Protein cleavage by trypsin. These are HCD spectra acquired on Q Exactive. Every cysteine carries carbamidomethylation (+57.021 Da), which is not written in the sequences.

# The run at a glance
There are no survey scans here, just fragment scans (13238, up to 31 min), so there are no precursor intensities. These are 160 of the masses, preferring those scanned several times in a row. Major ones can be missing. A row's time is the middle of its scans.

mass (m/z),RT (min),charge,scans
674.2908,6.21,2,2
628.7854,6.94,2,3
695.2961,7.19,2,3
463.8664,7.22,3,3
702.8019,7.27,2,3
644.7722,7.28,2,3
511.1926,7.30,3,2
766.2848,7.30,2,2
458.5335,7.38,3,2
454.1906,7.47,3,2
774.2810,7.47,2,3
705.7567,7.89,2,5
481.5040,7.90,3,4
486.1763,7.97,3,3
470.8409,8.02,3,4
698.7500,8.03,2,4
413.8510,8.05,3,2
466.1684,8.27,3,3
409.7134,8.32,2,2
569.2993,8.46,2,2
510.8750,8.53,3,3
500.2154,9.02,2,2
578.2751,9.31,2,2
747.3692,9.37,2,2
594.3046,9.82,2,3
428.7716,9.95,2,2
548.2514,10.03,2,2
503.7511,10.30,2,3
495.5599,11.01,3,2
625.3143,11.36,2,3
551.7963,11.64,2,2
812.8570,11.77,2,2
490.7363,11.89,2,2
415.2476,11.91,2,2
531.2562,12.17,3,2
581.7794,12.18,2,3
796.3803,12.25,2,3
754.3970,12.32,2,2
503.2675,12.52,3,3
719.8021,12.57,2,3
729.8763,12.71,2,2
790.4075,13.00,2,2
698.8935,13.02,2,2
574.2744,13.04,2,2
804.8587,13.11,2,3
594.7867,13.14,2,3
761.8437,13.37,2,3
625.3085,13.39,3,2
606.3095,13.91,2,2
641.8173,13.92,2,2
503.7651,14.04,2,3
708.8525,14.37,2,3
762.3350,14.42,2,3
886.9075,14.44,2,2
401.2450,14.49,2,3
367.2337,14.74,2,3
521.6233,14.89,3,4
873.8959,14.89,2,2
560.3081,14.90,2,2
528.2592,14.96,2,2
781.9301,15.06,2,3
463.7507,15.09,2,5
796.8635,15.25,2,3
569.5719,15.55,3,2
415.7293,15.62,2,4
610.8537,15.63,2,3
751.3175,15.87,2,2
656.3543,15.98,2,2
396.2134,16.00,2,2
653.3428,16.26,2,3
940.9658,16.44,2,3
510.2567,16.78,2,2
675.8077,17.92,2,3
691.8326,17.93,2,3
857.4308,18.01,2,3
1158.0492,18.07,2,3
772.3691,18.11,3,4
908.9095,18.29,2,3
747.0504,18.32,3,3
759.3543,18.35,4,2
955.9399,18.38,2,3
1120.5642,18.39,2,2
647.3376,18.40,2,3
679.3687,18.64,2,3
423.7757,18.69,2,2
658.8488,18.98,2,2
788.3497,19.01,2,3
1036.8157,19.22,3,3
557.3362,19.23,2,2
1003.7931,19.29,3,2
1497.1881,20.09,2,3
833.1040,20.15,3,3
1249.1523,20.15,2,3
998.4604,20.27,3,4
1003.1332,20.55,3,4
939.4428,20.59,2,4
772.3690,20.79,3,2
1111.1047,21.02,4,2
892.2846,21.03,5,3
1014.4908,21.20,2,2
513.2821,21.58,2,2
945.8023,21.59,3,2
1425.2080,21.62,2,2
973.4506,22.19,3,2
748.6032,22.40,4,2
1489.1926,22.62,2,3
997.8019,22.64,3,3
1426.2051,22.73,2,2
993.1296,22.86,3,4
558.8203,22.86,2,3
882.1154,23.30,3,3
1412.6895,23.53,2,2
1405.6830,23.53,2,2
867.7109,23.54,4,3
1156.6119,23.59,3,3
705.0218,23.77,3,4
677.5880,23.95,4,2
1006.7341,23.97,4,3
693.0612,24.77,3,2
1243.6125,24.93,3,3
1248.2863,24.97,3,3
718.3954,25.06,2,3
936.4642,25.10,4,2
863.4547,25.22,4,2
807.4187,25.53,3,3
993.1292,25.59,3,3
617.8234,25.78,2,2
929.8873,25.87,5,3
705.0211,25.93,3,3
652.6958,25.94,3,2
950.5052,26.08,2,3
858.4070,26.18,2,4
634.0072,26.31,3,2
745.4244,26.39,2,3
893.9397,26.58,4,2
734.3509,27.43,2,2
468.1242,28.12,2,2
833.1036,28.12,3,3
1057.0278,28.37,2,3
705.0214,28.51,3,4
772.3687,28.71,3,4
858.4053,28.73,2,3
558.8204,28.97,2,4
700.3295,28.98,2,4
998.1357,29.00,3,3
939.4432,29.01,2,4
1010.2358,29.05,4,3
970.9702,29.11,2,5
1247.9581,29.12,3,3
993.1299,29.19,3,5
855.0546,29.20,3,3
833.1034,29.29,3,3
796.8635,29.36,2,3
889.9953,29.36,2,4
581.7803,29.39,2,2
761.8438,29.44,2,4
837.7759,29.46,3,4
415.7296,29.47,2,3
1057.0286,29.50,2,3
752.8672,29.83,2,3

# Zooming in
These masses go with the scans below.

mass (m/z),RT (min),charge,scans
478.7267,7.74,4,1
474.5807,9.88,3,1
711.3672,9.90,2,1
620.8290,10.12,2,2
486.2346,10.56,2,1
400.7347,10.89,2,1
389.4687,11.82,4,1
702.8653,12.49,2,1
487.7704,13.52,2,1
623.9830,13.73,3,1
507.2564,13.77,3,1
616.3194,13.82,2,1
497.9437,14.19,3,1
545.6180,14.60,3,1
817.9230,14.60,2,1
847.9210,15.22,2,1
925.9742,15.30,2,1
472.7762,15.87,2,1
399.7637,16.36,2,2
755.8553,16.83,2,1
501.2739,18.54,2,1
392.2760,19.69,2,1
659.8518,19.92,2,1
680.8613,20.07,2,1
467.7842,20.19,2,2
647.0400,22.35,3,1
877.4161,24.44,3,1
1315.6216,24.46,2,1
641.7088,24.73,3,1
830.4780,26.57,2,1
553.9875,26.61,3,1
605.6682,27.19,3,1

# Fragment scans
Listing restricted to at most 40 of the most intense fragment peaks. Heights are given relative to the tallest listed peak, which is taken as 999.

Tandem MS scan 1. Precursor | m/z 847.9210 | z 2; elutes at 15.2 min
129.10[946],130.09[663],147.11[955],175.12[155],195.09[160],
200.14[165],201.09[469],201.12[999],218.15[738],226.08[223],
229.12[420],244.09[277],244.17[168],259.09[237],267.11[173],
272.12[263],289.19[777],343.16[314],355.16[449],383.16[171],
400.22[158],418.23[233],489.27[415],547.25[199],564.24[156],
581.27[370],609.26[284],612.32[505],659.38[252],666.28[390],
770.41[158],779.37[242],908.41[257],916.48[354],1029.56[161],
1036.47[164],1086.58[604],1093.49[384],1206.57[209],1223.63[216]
Top candidate: DINEHGIEQGLAEAAK (very high)
Assignments: 201.12 a2; 147.11 y1; 129.10 y1-H2O; 289.19 y3; 218.15 y2; 130.09 y1-NH3; 1086.58 y11; 612.32 y12^2+; 201.09 int AE; 229.12 b2; 489.27 y5; 666.28 b6; 1093.49 b10; 581.27 a5; 916.48 y9; 343.16 b3; 609.26 b5; 244.09 int NE; 272.12 int AEA; 908.41 b8; 659.38 y7; 779.37 b7; 418.23 y4; 226.08 int NE-H2O; 1223.63 y12; 1206.57 b11; 547.25 b10^2+; 267.11 int EH; 200.14 y2-H2O; 1036.47 b9; 1029.56 y10; 195.09 int HG; 770.41 y8-NH3; 400.22 y4-H2O

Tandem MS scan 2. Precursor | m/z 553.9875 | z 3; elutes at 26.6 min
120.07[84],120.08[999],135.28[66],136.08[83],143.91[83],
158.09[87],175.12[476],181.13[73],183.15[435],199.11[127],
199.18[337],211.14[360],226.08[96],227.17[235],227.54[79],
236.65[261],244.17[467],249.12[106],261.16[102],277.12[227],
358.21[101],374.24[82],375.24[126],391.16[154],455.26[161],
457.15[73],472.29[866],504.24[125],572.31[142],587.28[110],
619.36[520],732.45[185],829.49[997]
Top candidate: ILFENLTPLFPTVR (very high)
Assignments: 120.08 Imm-F; 829.49 y7; 472.29 y4; 619.36 y5; 175.12 y1; 183.15 int PL-CO; 211.14 int PL; 199.18 a2; 236.65 y4^2+; 227.17 b2; 277.12 int FE; 732.45 y6; 455.26 y4-NH3; 391.16 int FEN; 199.11 int TP; 375.24 y3; 504.24 int LFEN; 249.12 int FE-CO; 261.16 int LF; 358.21 y3-NH3; 158.09 y1-NH3; 374.24 b3

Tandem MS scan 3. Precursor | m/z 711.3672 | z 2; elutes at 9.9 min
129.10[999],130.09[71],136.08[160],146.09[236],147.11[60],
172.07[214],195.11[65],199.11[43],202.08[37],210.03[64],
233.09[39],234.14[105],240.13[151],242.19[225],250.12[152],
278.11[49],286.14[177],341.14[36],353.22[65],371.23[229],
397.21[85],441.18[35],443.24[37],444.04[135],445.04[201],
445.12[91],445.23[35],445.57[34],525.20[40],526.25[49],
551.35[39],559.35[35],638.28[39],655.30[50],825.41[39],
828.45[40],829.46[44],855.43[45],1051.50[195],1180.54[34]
Top candidate: LKEPENSNIYSK (very high)
Assignments: 129.10 y1-H2O; 371.23 b3; 242.19 b2; 1051.50 y9; 136.08 Imm-Y; 234.14 y2; 397.21 y3; 130.09 y1-NH3; 353.22 b3-H2O; 147.11 y1; 655.30 int PENSNI; 526.25 y9^2+; 825.41 y7; 341.14 int PEN; 1180.54 y10

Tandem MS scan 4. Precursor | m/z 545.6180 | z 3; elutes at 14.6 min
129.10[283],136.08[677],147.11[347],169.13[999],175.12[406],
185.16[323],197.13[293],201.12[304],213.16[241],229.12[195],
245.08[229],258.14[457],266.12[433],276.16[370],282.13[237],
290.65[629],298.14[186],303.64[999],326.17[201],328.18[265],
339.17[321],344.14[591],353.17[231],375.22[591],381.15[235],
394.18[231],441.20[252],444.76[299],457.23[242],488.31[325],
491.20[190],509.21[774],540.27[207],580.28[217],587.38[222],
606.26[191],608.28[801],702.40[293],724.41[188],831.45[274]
Top candidate: AGHQDVPVEDVIVEK (very high)
Assignments: 608.28 b6; 509.21 b5; 344.14 int VED; 375.22 y3; 258.14 y2-H2O; 266.12 b3; 276.16 y2; 147.11 y1; 488.31 y4; 702.40 y6; 129.10 y1-H2O; 831.45 y7; 328.18 int DVI; 441.20 int PVED; 457.23 int EDVI; 381.15 int HQD; 353.17 b7^2+; 394.18 b4; 587.38 y5; 580.28 a6; 540.27 int PVEDV; 326.17 int PVE; 491.20 b5-H2O

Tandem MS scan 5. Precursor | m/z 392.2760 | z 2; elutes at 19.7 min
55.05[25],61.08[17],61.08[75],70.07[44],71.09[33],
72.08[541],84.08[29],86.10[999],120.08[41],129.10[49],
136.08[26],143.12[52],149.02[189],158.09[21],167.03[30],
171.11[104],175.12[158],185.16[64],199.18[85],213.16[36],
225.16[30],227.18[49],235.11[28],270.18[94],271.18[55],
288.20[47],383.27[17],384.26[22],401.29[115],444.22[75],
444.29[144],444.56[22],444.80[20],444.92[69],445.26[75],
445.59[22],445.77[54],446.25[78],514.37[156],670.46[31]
Top candidate: LGVLLIR (low); or LGVLILR (low)
These differ only by I and L, which have the same mass.
Assignments for the first candidate: 86.10 Imm-L/I; 72.08 Imm-V; 175.12 y1; 514.37 y4; 401.29 y3; 171.11 b2; 270.18 b3; 199.18 int LL-CO; 185.16 int VL-CO; 271.18 y2-NH3; 143.12 a2; 227.18 int LL; 288.20 y2; 213.16 int VL; 670.46 y6; 384.26 y3-NH3; 158.09 y1-NH3; 383.27 b4

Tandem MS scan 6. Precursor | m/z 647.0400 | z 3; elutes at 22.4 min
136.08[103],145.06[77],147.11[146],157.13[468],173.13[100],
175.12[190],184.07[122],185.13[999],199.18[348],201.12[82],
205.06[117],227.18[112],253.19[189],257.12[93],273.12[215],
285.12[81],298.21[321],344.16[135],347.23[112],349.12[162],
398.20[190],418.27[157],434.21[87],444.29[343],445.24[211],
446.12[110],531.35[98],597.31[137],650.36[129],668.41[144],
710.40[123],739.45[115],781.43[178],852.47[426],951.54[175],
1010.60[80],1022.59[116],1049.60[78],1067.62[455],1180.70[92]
Top candidate: IALIGSGM[+15.9949]IGGTLAHLASLK (very high)
Assignments: 185.13 b2; 157.13 a2; 1067.62 y11; 199.18 int LI-CO; 298.21 b3; 349.12 int GSGM[+15.9949]; 418.27 y4; 147.11 y1; 668.41 y6; 205.06 int GM[+15.9949]; 739.45 y7; 347.23 y3; 227.18 int LI; 531.35 y5; 1180.70 y12; 201.12 y4-NH3^2+; 1010.60 y10; 1049.60 y11-H2O; 145.06 int GS

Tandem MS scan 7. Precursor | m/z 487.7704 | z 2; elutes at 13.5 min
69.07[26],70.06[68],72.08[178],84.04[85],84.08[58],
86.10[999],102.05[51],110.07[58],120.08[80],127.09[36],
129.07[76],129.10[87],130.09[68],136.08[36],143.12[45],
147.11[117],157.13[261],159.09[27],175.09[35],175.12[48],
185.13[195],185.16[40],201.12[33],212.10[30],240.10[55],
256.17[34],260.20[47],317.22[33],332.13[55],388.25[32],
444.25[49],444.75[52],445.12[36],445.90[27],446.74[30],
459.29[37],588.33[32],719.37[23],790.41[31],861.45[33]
Top candidate: IAAMEAAGIK (very high)
Assignments: 86.10 Imm-L/I; 157.13 a2; 185.13 b2; 147.11 y1; 129.10 y1-H2O; 84.04 Imm-E-H2O; 129.07 int AG; 130.09 y1-NH3; 84.08 Imm-K-NH3; 332.13 int AME; 102.05 Imm-E; 260.20 y2; 459.29 y5; 256.17 b3; 317.22 y3; 861.45 y9; 388.25 y4; 588.33 y6; 790.41 y8; 719.37 y7

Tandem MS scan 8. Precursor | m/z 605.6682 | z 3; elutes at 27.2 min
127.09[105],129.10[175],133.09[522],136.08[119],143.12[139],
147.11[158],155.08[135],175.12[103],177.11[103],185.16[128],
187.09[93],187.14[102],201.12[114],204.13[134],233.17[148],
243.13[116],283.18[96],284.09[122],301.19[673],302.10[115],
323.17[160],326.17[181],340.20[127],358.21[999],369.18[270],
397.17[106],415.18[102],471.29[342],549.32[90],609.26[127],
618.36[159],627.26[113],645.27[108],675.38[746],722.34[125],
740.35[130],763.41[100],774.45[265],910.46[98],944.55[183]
Top candidate: EGDIETLLGLVGFLGPGK (very high)
Assignments: 358.21 y4; 675.38 y7; 301.19 y3; 471.29 y5; 774.45 y8; 944.55 y10; 129.10 y1-H2O; 618.36 y6; 147.11 y1; 155.08 int GP; 204.13 y2; 740.35 b7-H2O; 340.20 y4-H2O; 284.09 b3-H2O; 243.13 int IE; 302.10 b3; 627.26 b6-H2O; 645.27 b6; 397.17 b4-H2O; 127.09 int GP-CO; 415.18 b4; 283.18 y3-H2O

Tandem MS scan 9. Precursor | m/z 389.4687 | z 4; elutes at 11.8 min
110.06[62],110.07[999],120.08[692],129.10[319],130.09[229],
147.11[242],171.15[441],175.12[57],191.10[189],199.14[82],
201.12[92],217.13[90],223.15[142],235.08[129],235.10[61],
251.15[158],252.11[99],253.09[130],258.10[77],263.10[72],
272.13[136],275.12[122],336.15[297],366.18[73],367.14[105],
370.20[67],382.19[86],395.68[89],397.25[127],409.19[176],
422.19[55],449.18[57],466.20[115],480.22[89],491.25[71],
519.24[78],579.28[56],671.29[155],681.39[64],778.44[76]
Top candidate: VVVNHDIPFHHIK (high)
Assignments: 110.07 Imm-H; 120.08 Imm-F; 171.15 a2; 129.10 y1-H2O; 147.11 y1; 130.09 y1-NH3; 251.15 int HI; 223.15 int HI-CO; 253.09 int HD; 397.25 y3; 275.12 int HH; 466.20 int VNHD; 367.14 int NHD; 252.11 int NH; 382.19 int PFH; 199.14 b2; 519.24 int PFHH; 778.44 y6; 366.18 int HDI; 681.39 y5; 422.19 int FHH

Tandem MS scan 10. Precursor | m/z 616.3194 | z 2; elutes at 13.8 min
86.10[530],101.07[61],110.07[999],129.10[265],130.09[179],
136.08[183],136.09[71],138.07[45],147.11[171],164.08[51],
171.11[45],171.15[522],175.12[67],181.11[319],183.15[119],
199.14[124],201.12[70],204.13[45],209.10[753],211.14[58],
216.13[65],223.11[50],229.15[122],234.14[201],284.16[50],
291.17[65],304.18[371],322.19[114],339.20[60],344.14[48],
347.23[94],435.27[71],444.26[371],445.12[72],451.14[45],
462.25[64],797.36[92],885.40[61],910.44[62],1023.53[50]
Top candidate: HALIGYDDLSK (very high)
Assignments: 110.07 Imm-H; 209.10 b2; 86.10 Imm-L/I; 304.18 b3-H2O; 181.11 a2; 129.10 y1-H2O; 234.14 y2; 136.08 Imm-Y; 130.09 y1-NH3; 147.11 y1; 322.19 b3; 347.23 y3; 797.36 y7; 435.27 b4; 201.12 int LS; 216.13 y2-H2O; 462.25 y4; 910.44 y8; 885.40 b8; 1023.53 y9; 344.14 int DDL; 451.14 int GYDD; 171.11 int IG

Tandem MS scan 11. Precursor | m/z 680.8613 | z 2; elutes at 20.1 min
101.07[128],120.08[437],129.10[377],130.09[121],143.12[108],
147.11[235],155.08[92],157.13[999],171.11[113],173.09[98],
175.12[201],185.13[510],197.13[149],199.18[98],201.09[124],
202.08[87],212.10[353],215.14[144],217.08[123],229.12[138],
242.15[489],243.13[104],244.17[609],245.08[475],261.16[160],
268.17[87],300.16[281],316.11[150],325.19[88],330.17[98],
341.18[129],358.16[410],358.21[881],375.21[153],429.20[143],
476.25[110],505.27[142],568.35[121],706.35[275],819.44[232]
Top candidate: ALDELLSNFPNK (very high)
Assignments: 157.13 a2; 358.21 y3; 185.13 b2; 245.08 int DE; 120.08 Imm-F; 358.16 int LDE; 129.10 y1-H2O; 212.10 int PN; 300.16 b3; 706.35 y6; 147.11 y1; 819.44 y7; 261.16 y2; 215.14 int EL-CO; 429.20 b4; 505.27 y4; 229.12 int LD; 341.18 y3-NH3; 217.08 int DE-CO; 130.09 y1-NH3; 243.13 int EL; 202.08 int SN

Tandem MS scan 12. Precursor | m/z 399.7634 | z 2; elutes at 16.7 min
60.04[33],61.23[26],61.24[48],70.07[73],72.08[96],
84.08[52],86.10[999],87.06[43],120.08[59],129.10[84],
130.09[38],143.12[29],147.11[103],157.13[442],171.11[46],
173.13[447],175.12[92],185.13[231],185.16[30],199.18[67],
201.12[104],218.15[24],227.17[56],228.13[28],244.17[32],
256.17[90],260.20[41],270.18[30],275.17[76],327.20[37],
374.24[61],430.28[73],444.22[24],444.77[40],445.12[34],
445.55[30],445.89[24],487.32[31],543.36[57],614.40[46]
Top candidate: ALALALAR (high)
Assignments: 86.10 Imm-L/I; 157.13 a2; 185.13 b2; 175.12 y1; 256.17 b3; 430.28 y4; 543.36 y5; 614.40 y6

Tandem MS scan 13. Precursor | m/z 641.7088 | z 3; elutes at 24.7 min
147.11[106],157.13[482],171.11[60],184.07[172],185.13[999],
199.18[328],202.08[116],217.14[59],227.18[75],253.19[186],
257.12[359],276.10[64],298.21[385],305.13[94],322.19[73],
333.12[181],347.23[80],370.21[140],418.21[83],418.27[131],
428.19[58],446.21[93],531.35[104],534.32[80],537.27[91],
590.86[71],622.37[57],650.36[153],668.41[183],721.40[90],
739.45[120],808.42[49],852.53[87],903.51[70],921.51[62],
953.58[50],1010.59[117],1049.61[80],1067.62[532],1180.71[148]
Against scan 6, the neutral mass is about 15.99 Da lighter. Shared peaks include that scan's y3, y4, y5, y6, y7, y10, y11 and y12.
Top candidate: IALIGSGMIGGTLAHLASLK (very high)
Assignments: 185.13 b2; 1067.62 y11; 157.13 a2; 298.21 b3; 199.18 int LI-CO; 668.41 y6; 333.12 int GSGM; 184.07 int GSG-H2O; 1180.71 y12; 418.27 y4; 739.45 y7; 1010.59 y10; 202.08 int GSG; 147.11 y1; 531.35 y5; 852.53 y8; 1049.61 y11-H2O; 534.32 y11^2+; 347.23 y3; 227.18 int LI; 322.19 int LAH; 590.86 y12^2+; 276.10 int SGM; 171.11 int IG; 953.58 y9

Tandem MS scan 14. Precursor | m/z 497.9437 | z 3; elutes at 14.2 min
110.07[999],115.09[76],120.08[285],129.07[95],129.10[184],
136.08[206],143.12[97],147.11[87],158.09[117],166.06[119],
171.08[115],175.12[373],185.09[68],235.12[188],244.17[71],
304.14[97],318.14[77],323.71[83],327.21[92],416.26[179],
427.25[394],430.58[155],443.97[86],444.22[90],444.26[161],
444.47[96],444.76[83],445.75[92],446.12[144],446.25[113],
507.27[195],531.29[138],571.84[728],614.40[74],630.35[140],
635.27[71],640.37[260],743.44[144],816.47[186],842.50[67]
Top candidate: DPHGIRPIVFGQR (high)
Assignments: 110.07 Imm-H; 571.84 y10^2+; 427.25 y11^3+; 175.12 y1; 120.08 Imm-F; 640.37 y11^2+; 507.27 y4; 235.12 int PH; 816.47 y7; 158.09 y1-NH3; 327.21 int GIR; 185.09 a2

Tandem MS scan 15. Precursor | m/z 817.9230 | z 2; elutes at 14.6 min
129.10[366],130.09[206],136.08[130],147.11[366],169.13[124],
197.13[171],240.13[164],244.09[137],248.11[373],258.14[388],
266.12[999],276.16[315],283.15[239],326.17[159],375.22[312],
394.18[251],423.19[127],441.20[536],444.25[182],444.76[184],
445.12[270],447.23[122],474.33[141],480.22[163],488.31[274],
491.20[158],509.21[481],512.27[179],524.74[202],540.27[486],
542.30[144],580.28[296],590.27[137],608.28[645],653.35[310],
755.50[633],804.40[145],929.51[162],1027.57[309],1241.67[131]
Same neutral mass as scan 4, at another charge and at about the same time. Recurring here: that scan's b3, b4, b5, b6, y1, y2, y3 and y4.
Top candidate: AGHQDVPVEDVIVEK (very high)
Assignments: 266.12 b3; 608.28 b6; 441.20 int PVED; 540.27 int PVEDV; 509.21 b5; 258.14 y2-H2O; 248.11 b3-H2O; 147.11 y1; 129.10 y1-H2O; 276.16 y2; 375.22 y3; 653.35 int PVEDVI; 1027.57 y9; 580.28 a6; 488.31 y4; 394.18 b4; 130.09 y1-NH3; 524.74 b10^2+; 197.13 int VP; 480.22 int HQDV; 326.17 int PVE; 491.20 b5-H2O; 804.40 b8; 590.27 b6-H2O; 244.09 int QD; 1241.67 y11; 169.13 int VP-CO

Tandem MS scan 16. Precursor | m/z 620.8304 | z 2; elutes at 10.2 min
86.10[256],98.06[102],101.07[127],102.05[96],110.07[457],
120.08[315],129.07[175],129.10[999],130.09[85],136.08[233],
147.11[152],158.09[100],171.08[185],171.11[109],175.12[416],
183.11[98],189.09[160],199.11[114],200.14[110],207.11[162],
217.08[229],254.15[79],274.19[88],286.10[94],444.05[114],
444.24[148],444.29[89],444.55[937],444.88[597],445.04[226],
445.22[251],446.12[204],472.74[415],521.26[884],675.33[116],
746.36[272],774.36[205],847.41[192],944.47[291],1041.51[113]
Top candidate: AKPPTAEELER (very high)
Assignments: 521.26 y9^2+; 175.12 y1; 472.74 y8^2+; 944.47 y8; 746.36 y6; 86.10 Imm-L/I; 847.41 y7; 675.33 y5; 1041.51 y9; 200.14 b2; 158.09 y1-NH3; 183.11 b2-NH3; 102.05 Imm-E

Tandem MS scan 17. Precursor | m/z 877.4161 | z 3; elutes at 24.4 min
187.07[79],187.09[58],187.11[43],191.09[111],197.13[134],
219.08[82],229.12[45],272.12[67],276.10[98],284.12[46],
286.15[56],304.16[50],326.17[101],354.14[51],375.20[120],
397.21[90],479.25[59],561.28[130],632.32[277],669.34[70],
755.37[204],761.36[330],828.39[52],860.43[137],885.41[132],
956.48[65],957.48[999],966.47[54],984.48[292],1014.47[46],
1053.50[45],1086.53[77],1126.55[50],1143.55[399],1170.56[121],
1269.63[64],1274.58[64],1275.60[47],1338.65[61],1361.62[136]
Top candidate: GVDFIHTDVWVSMGEPVEAWAER (very high)
Assignments: 957.48 y8; 1143.55 y10; 761.36 y6; 984.48 b9; 632.32 y5; 860.43 y7; 1361.62 y12; 197.13 int PV; 885.41 b8; 561.28 y4; 1170.56 b10; 375.20 y3; 191.09 int SM-CO; 326.17 int EPV; 276.10 int SMG; 397.21 int PVEA; 219.08 int SM; 187.07 int GE; 1086.53 y9; 669.34 b6; 272.12 b3; 956.48 a9; 1269.63 b11; 1274.58 y11; 1338.65 b12-H2O; 479.25 y8^2+; 286.15 y2-H2O; 966.47 b9-H2O; 354.14 int HTD; 304.16 y2; 284.12 int GEP; 229.12 int VE; 187.11 int VS

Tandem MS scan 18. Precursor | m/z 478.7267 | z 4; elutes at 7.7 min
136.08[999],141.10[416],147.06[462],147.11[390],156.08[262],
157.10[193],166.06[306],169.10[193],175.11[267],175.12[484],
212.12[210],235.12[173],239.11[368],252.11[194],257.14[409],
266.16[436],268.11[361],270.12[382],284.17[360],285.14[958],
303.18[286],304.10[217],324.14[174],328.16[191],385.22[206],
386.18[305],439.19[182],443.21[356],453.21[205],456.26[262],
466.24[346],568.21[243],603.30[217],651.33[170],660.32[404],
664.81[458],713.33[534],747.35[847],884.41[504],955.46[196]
Top candidate: TTFHPAGSSAAHSGHYQR (very high)
Assignments: 136.08 Imm-Y; 285.14 int FH; 747.35 y6; 713.33 y14^2+; 884.41 y7; 175.12 y1; 664.81 y13^2+; 141.10 int PA-CO; 257.14 int FH-CO; 660.32 y5; 466.24 y3; 386.18 int TFH; 303.18 y2; 175.11 a2; 603.30 y4; 955.46 y8; 169.10 int PA; 328.16 b6^2+; 235.12 int HP

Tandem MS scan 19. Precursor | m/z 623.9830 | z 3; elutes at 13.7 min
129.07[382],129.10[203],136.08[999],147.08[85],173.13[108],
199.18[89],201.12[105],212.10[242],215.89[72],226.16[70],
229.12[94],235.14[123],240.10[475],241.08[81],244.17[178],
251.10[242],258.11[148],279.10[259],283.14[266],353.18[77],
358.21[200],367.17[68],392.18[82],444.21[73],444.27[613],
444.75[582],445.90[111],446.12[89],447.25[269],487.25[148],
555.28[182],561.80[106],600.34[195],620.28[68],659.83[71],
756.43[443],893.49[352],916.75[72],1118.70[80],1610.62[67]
Top candidate: EQIDYVTQHGVIEGGPK (very high)
Assignments: 136.08 Imm-Y; 240.10 b2-H2O; 756.43 y8; 893.49 y9; 447.25 y9^2+; 279.10 int DY; 251.10 int DY-CO; 212.10 int GGP; 129.10 y1-H2O; 358.21 y4; 600.34 y6; 244.17 y2; 487.25 y5; 258.11 b2; 173.13 int VT-CO; 561.80 y11^2+; 201.12 int VT; 229.12 int ID; 392.18 int IDY; 241.08 b2-NH3; 353.18 b3-H2O; 226.16 y2-H2O; 367.17 int TQH

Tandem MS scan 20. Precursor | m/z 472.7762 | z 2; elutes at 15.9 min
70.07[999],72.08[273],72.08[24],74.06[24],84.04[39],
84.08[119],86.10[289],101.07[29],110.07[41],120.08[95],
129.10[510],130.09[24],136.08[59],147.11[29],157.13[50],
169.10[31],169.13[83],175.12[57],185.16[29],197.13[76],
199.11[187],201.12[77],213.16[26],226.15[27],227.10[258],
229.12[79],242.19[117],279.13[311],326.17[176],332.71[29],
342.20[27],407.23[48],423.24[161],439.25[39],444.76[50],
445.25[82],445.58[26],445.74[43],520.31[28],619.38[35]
Top candidate: VPEVLKPY (very high)
Assignments: 70.07 Imm-P; 279.13 y2; 86.10 Imm-L/I; 72.08 Imm-V; 227.10 int PE; 199.11 int PE-CO; 326.17 b3; 423.24 y7^2+; 84.08 Imm-K-NH3; 242.19 int LK; 169.13 a2; 229.12 int EV; 201.12 int EV-CO; 197.13 b2; 136.08 Imm-Y; 407.23 y3; 84.04 Imm-E-H2O; 439.25 int PEVL; 619.38 y5; 185.16 int VL-CO; 520.31 y4; 342.20 int EVL; 226.15 int KP; 213.16 int VL

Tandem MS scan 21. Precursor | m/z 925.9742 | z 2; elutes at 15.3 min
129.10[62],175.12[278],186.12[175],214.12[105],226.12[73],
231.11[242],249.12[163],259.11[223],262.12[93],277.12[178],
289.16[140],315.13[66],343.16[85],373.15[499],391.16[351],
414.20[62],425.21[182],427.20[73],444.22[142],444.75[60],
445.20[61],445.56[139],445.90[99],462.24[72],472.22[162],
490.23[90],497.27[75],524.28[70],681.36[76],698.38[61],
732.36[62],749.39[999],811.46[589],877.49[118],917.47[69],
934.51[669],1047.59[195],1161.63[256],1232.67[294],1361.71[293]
Top candidate: EFNVEANIGKPQVSYR (very high)
Assignments: 749.39 y6; 934.51 y8; 373.15 b3-H2O; 391.16 b3; 1232.67 y11; 1361.71 y12; 175.12 y1; 1161.63 y10; 259.11 b2-H2O; 1047.59 y9; 425.21 y3; 277.12 b2; 186.12 int GK; 249.12 a2; 472.22 b4-H2O; 877.49 y7; 214.12 int NV; 262.12 int FN; 490.23 b4; 343.16 int NVE; 681.36 y12^2+; 226.12 int PQ; 462.24 a4; 524.28 y4; 315.13 int EAN; 414.20 int NVEA; 732.36 y6-NH3

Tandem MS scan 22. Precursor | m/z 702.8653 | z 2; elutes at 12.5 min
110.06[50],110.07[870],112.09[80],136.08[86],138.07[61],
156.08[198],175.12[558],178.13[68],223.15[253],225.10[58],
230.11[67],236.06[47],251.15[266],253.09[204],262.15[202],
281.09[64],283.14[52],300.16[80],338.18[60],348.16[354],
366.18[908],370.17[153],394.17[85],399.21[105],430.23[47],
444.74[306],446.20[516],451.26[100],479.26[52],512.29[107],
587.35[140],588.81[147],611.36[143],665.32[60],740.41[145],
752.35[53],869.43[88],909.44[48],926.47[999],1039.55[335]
Top candidate: LDHLGEEVLHSR (very high)
Assignments: 926.47 y8; 366.18 b3; 110.07 Imm-H; 175.12 y1; 348.16 b3-H2O; 1039.55 y9; 251.15 int HL; 223.15 int HL-CO; 253.09 int DH; 262.15 y2; 588.81 y10^2+; 740.41 y6; 611.36 y5; 512.29 y4; 399.21 y3; 451.26 a4; 112.09 Imm-R-NH3; 300.16 int LGE; 665.32 b6; 338.18 a3; 225.10 int HS; 479.26 b4; 909.44 y8-NH3

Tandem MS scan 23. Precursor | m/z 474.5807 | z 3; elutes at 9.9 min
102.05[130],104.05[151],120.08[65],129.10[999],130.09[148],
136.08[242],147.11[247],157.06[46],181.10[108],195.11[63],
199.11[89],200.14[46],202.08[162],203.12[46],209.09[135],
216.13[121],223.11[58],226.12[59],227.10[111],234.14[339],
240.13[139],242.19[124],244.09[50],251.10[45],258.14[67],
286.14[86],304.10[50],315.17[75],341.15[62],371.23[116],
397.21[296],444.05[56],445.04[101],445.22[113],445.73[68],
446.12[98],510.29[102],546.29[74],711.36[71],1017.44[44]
Same neutral mass as scan 3, at another charge and at about the same time. Recurring here: scan 3's b2, b3, y1, y2 and y3.
Top candidate: LKEPENSNIYSK (very high)
Assignments: 129.10 y1-H2O; 234.14 y2; 397.21 y3; 147.11 y1; 136.08 Imm-Y; 130.09 y1-NH3; 102.05 Imm-E; 242.19 b2; 216.13 y2-H2O; 371.23 b3; 510.29 y4; 199.11 y3^2+; 315.17 int SNI; 711.36 b6; 341.15 int PEN

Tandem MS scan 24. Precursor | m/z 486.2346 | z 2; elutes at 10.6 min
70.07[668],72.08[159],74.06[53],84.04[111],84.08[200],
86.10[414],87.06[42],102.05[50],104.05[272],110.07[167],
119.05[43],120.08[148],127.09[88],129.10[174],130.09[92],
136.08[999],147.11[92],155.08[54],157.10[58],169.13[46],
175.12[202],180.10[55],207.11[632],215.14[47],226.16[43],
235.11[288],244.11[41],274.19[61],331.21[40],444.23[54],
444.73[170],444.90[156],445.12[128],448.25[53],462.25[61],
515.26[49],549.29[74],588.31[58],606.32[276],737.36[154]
Top candidate: YAMGTSTAR[+14.0157] (very low)
Assignments: 136.08 Imm-Y; 207.11 a2; 235.11 b2; 606.32 y6; 104.05 Imm-M; 737.36 y7; 549.29 y5; 588.31 y6-H2O; 448.25 y4; 74.06 Imm-T

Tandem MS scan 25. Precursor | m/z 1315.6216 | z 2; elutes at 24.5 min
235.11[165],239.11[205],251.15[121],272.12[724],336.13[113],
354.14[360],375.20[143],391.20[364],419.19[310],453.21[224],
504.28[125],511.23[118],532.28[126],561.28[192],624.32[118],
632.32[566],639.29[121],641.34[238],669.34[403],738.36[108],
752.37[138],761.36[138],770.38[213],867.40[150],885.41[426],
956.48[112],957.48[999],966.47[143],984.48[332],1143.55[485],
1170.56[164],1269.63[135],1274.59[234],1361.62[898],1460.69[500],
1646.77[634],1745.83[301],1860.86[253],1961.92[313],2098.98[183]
The same neutral mass as scan 17, in a different charge state and at about the same time. The peaks in common include that scan's y3, y4, y5, y6, y8, y10, y11 and y12.
Top candidate: GVDFIHTDVWVSMGEPVEAWAER (very high)
Assignments: 957.48 y8; 1361.62 y12; 272.12 b3; 1646.77 y14; 632.32 y5; 1460.69 y13; 1143.55 y10; 885.41 b8; 669.34 b6; 391.20 a4; 354.14 int HTD; 984.48 b9; 1961.92 y17; 419.19 b4; 1745.83 y15; 1860.86 y16; 641.34 a6; 1274.59 y11; 453.21 int HTDV; 770.38 b7; 239.11 int HT; 561.28 y4; 2098.98 y18; 1170.56 b10; 867.40 b8-H2O; 375.20 y3; 966.47 b9-H2O; 752.37 b7-H2O; 761.36 y6; 1269.63 b11; 532.28 b5; 504.28 a5; 251.15 int IH; 336.13 int HTD-H2O; 956.48 a9

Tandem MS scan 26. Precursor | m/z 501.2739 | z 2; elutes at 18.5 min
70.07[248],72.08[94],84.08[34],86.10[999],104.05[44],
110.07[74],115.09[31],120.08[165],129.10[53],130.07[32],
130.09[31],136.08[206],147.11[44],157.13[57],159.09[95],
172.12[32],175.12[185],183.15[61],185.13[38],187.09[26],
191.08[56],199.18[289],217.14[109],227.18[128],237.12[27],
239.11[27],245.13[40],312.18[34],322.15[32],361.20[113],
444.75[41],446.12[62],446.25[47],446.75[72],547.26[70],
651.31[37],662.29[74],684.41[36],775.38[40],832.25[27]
Top candidate: LLIDGEWR (very high)
Assignments: 86.10 Imm-L/I; 199.18 a2; 175.12 y1; 227.18 b2; 361.20 y2; 159.09 Imm-W; 662.29 y5; 547.26 y4; 775.38 y6

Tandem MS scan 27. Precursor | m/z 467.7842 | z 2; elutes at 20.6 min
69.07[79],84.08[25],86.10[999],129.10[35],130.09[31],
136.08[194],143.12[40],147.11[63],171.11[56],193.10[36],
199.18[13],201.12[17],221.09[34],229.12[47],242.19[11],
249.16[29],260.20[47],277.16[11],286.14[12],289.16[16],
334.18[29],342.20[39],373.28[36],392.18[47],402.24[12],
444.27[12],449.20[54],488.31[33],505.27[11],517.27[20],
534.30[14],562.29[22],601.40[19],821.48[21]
Top candidate: IGYIDLLK (very high)
Assignments: 86.10 Imm-L/I; 136.08 Imm-Y; 147.11 y1; 171.11 b2; 449.20 int GYID; 260.20 y2; 392.18 int YID; 229.12 int ID; 143.12 a2; 342.20 int IDL; 193.10 int GY-CO; 373.28 y3; 129.10 y1-H2O; 221.09 int GY; 488.31 y4; 130.09 y1-NH3; 249.16 int YI-CO; 334.18 b3; 84.08 Imm-K-NH3; 562.29 b5; 821.48 y7; 601.40 y5; 201.12 int ID-CO; 534.30 a5; 402.24 y7-H2O^2+; 242.19 y2-H2O; 277.16 int YI; 505.27 int YIDL

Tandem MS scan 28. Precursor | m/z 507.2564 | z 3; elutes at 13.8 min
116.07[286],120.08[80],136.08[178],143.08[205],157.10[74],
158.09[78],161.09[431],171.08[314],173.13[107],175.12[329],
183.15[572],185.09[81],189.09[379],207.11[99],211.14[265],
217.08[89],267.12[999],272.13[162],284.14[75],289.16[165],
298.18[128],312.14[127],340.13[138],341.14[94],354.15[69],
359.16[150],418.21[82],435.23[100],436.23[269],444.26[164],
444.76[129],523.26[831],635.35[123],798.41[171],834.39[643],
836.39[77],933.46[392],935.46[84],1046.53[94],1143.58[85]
Top candidate: ASIDSLANVVM[+15.9949]NNR (high)
Assignments: 267.12 y4-NH3^2+; 933.46 y8; 175.12 y1; 289.16 y2; 272.13 y2-NH3; 1046.53 y9; 158.09 y1-NH3

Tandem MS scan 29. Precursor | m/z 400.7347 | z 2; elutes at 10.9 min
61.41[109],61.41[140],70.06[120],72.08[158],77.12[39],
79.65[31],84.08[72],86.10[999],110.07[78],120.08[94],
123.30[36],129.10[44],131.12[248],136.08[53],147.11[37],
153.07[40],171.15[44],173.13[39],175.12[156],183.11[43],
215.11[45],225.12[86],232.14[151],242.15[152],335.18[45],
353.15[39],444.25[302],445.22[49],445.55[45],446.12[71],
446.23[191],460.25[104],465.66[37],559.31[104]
Top candidate: LQVVEGR (low)
Assignments: 86.10 Imm-L/I; 72.08 Imm-V; 175.12 y1; 242.15 b2; 232.14 y2; 460.25 y4; 559.31 y5; 225.12 b2-NH3; 215.11 y2-NH3; 335.18 y6-H2O^2+

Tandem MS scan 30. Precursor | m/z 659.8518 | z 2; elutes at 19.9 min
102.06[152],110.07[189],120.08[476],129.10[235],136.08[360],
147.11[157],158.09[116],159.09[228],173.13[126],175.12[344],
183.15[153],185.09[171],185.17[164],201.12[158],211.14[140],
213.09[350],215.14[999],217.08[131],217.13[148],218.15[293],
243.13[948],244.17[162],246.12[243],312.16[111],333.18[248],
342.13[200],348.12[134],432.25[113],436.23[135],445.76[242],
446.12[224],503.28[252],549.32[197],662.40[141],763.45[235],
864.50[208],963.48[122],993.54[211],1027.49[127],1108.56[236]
Top candidate: IELSEMIAVDAK (very high)
Assignments: 215.14 a2; 243.13 b2; 218.15 y2; 503.28 y5; 333.18 y3; 129.10 y1-H2O; 201.12 y2-NH3; 147.11 y1; 102.06 Imm-E; 348.12 int SEM; 963.48 y9; 432.25 y4

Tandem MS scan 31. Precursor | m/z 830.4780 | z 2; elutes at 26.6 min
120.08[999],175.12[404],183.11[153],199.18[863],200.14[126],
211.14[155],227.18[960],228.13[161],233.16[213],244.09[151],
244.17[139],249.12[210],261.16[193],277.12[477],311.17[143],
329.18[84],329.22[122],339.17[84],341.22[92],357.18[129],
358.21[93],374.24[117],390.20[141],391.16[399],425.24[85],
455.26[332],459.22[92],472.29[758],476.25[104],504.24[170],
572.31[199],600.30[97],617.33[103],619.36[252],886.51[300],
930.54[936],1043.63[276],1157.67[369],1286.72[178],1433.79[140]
The same neutral mass as scan 2, in a different charge state and at about the same time. Shared peaks include scan 2's b2, b3, y1, y4 and y5.
Top candidate: ILFENLTPLFPTVR (very high)
Assignments: 120.08 Imm-F; 227.18 b2; 930.54 y8; 199.18 a2; 472.29 y4; 277.12 int FE; 175.12 y1; 391.16 int FEN; 1157.67 y10; 455.26 y4-NH3; 1043.63 y9; 619.36 y5; 233.16 int LF-CO; 249.12 int FE-CO; 261.16 int LF; 1286.72 y11; 504.24 int LFEN; 228.13 int NL; 211.14 int PL; 244.09 int EN; 311.17 int NLT-H2O; 390.20 int LFE; 1433.79 y12; 357.18 int ENL; 200.14 int NL-CO; 374.24 b3; 617.33 b5; 600.30 b5-NH3; 358.21 int PLF; 329.18 int NLT; 339.17 int ENL-H2O

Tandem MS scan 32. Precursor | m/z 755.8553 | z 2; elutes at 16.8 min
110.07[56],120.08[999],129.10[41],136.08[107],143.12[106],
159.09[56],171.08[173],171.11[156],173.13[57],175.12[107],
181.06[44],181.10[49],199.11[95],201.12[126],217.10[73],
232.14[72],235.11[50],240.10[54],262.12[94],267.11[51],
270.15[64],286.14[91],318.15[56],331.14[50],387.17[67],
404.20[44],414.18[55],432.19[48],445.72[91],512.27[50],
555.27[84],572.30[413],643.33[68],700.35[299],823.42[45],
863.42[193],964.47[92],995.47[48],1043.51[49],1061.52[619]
Top candidate: GGFSTPTYGAPGWGR (very high)
Assignments: 120.08 Imm-F; 1061.52 y10; 572.30 y5; 700.35 y7; 863.42 y8; 171.11 int TP-CO; 136.08 Imm-Y; 175.12 y1; 199.11 int TP; 262.12 b3; 964.47 y9; 286.14 int STP; 555.27 y5-NH3; 217.10 int FS-H2O; 232.14 y2; 643.33 y6; 159.09 Imm-W; 331.14 b4-H2O; 235.11 int FS; 1043.51 y10-H2O; 181.10 int TP-H2O; 432.19 b5-H2O

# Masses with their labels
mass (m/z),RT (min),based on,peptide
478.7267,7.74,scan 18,TTFHPAGSSAAHSGHYQR
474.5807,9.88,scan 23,LKEPENSNIYSK
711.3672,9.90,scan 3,LKEPENSNIYSK
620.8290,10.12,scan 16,AKPPTAEELER
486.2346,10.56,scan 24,YAMGTSTAR[+14.0157] (only a guess)
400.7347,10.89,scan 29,LQVVEGR (uncertain)
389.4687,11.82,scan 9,VVVNHDIPFHHIK
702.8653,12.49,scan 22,LDHLGEEVLHSR
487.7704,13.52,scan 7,IAAMEAAGIK
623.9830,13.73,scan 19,EQIDYVTQHGVIEGGPK
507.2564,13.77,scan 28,ASIDSLANVVM[+15.9949]NNR
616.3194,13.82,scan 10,HALIGYDDLSK
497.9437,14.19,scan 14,DPHGIRPIVFGQR
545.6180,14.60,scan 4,AGHQDVPVEDVIVEK
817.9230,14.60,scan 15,AGHQDVPVEDVIVEK
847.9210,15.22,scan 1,DINEHGIEQGLAEAAK
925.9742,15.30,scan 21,EFNVEANIGKPQVSYR
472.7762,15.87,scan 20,VPEVLKPY
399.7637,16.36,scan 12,ALALALAR
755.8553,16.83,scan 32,GGFSTPTYGAPGWGR
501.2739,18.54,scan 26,LLIDGEWR
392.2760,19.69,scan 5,LGVLLIR (I or L uncertain)
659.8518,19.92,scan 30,IELSEMIAVDAK
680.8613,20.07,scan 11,ALDELLSNFPNK
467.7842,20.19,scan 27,IGYIDLLK
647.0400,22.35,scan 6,IALIGSGM[+15.9949]IGGTLAHLASLK
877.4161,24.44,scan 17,GVDFIHTDVWVSMGEPVEAWAER
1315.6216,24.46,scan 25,GVDFIHTDVWVSMGEPVEAWAER
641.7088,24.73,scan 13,IALIGSGMIGGTLAHLASLK
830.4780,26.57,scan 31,ILFENLTPLFPTVR
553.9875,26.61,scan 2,ILFENLTPLFPTVR
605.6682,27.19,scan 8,EGDIETLLGLVGFLGPGK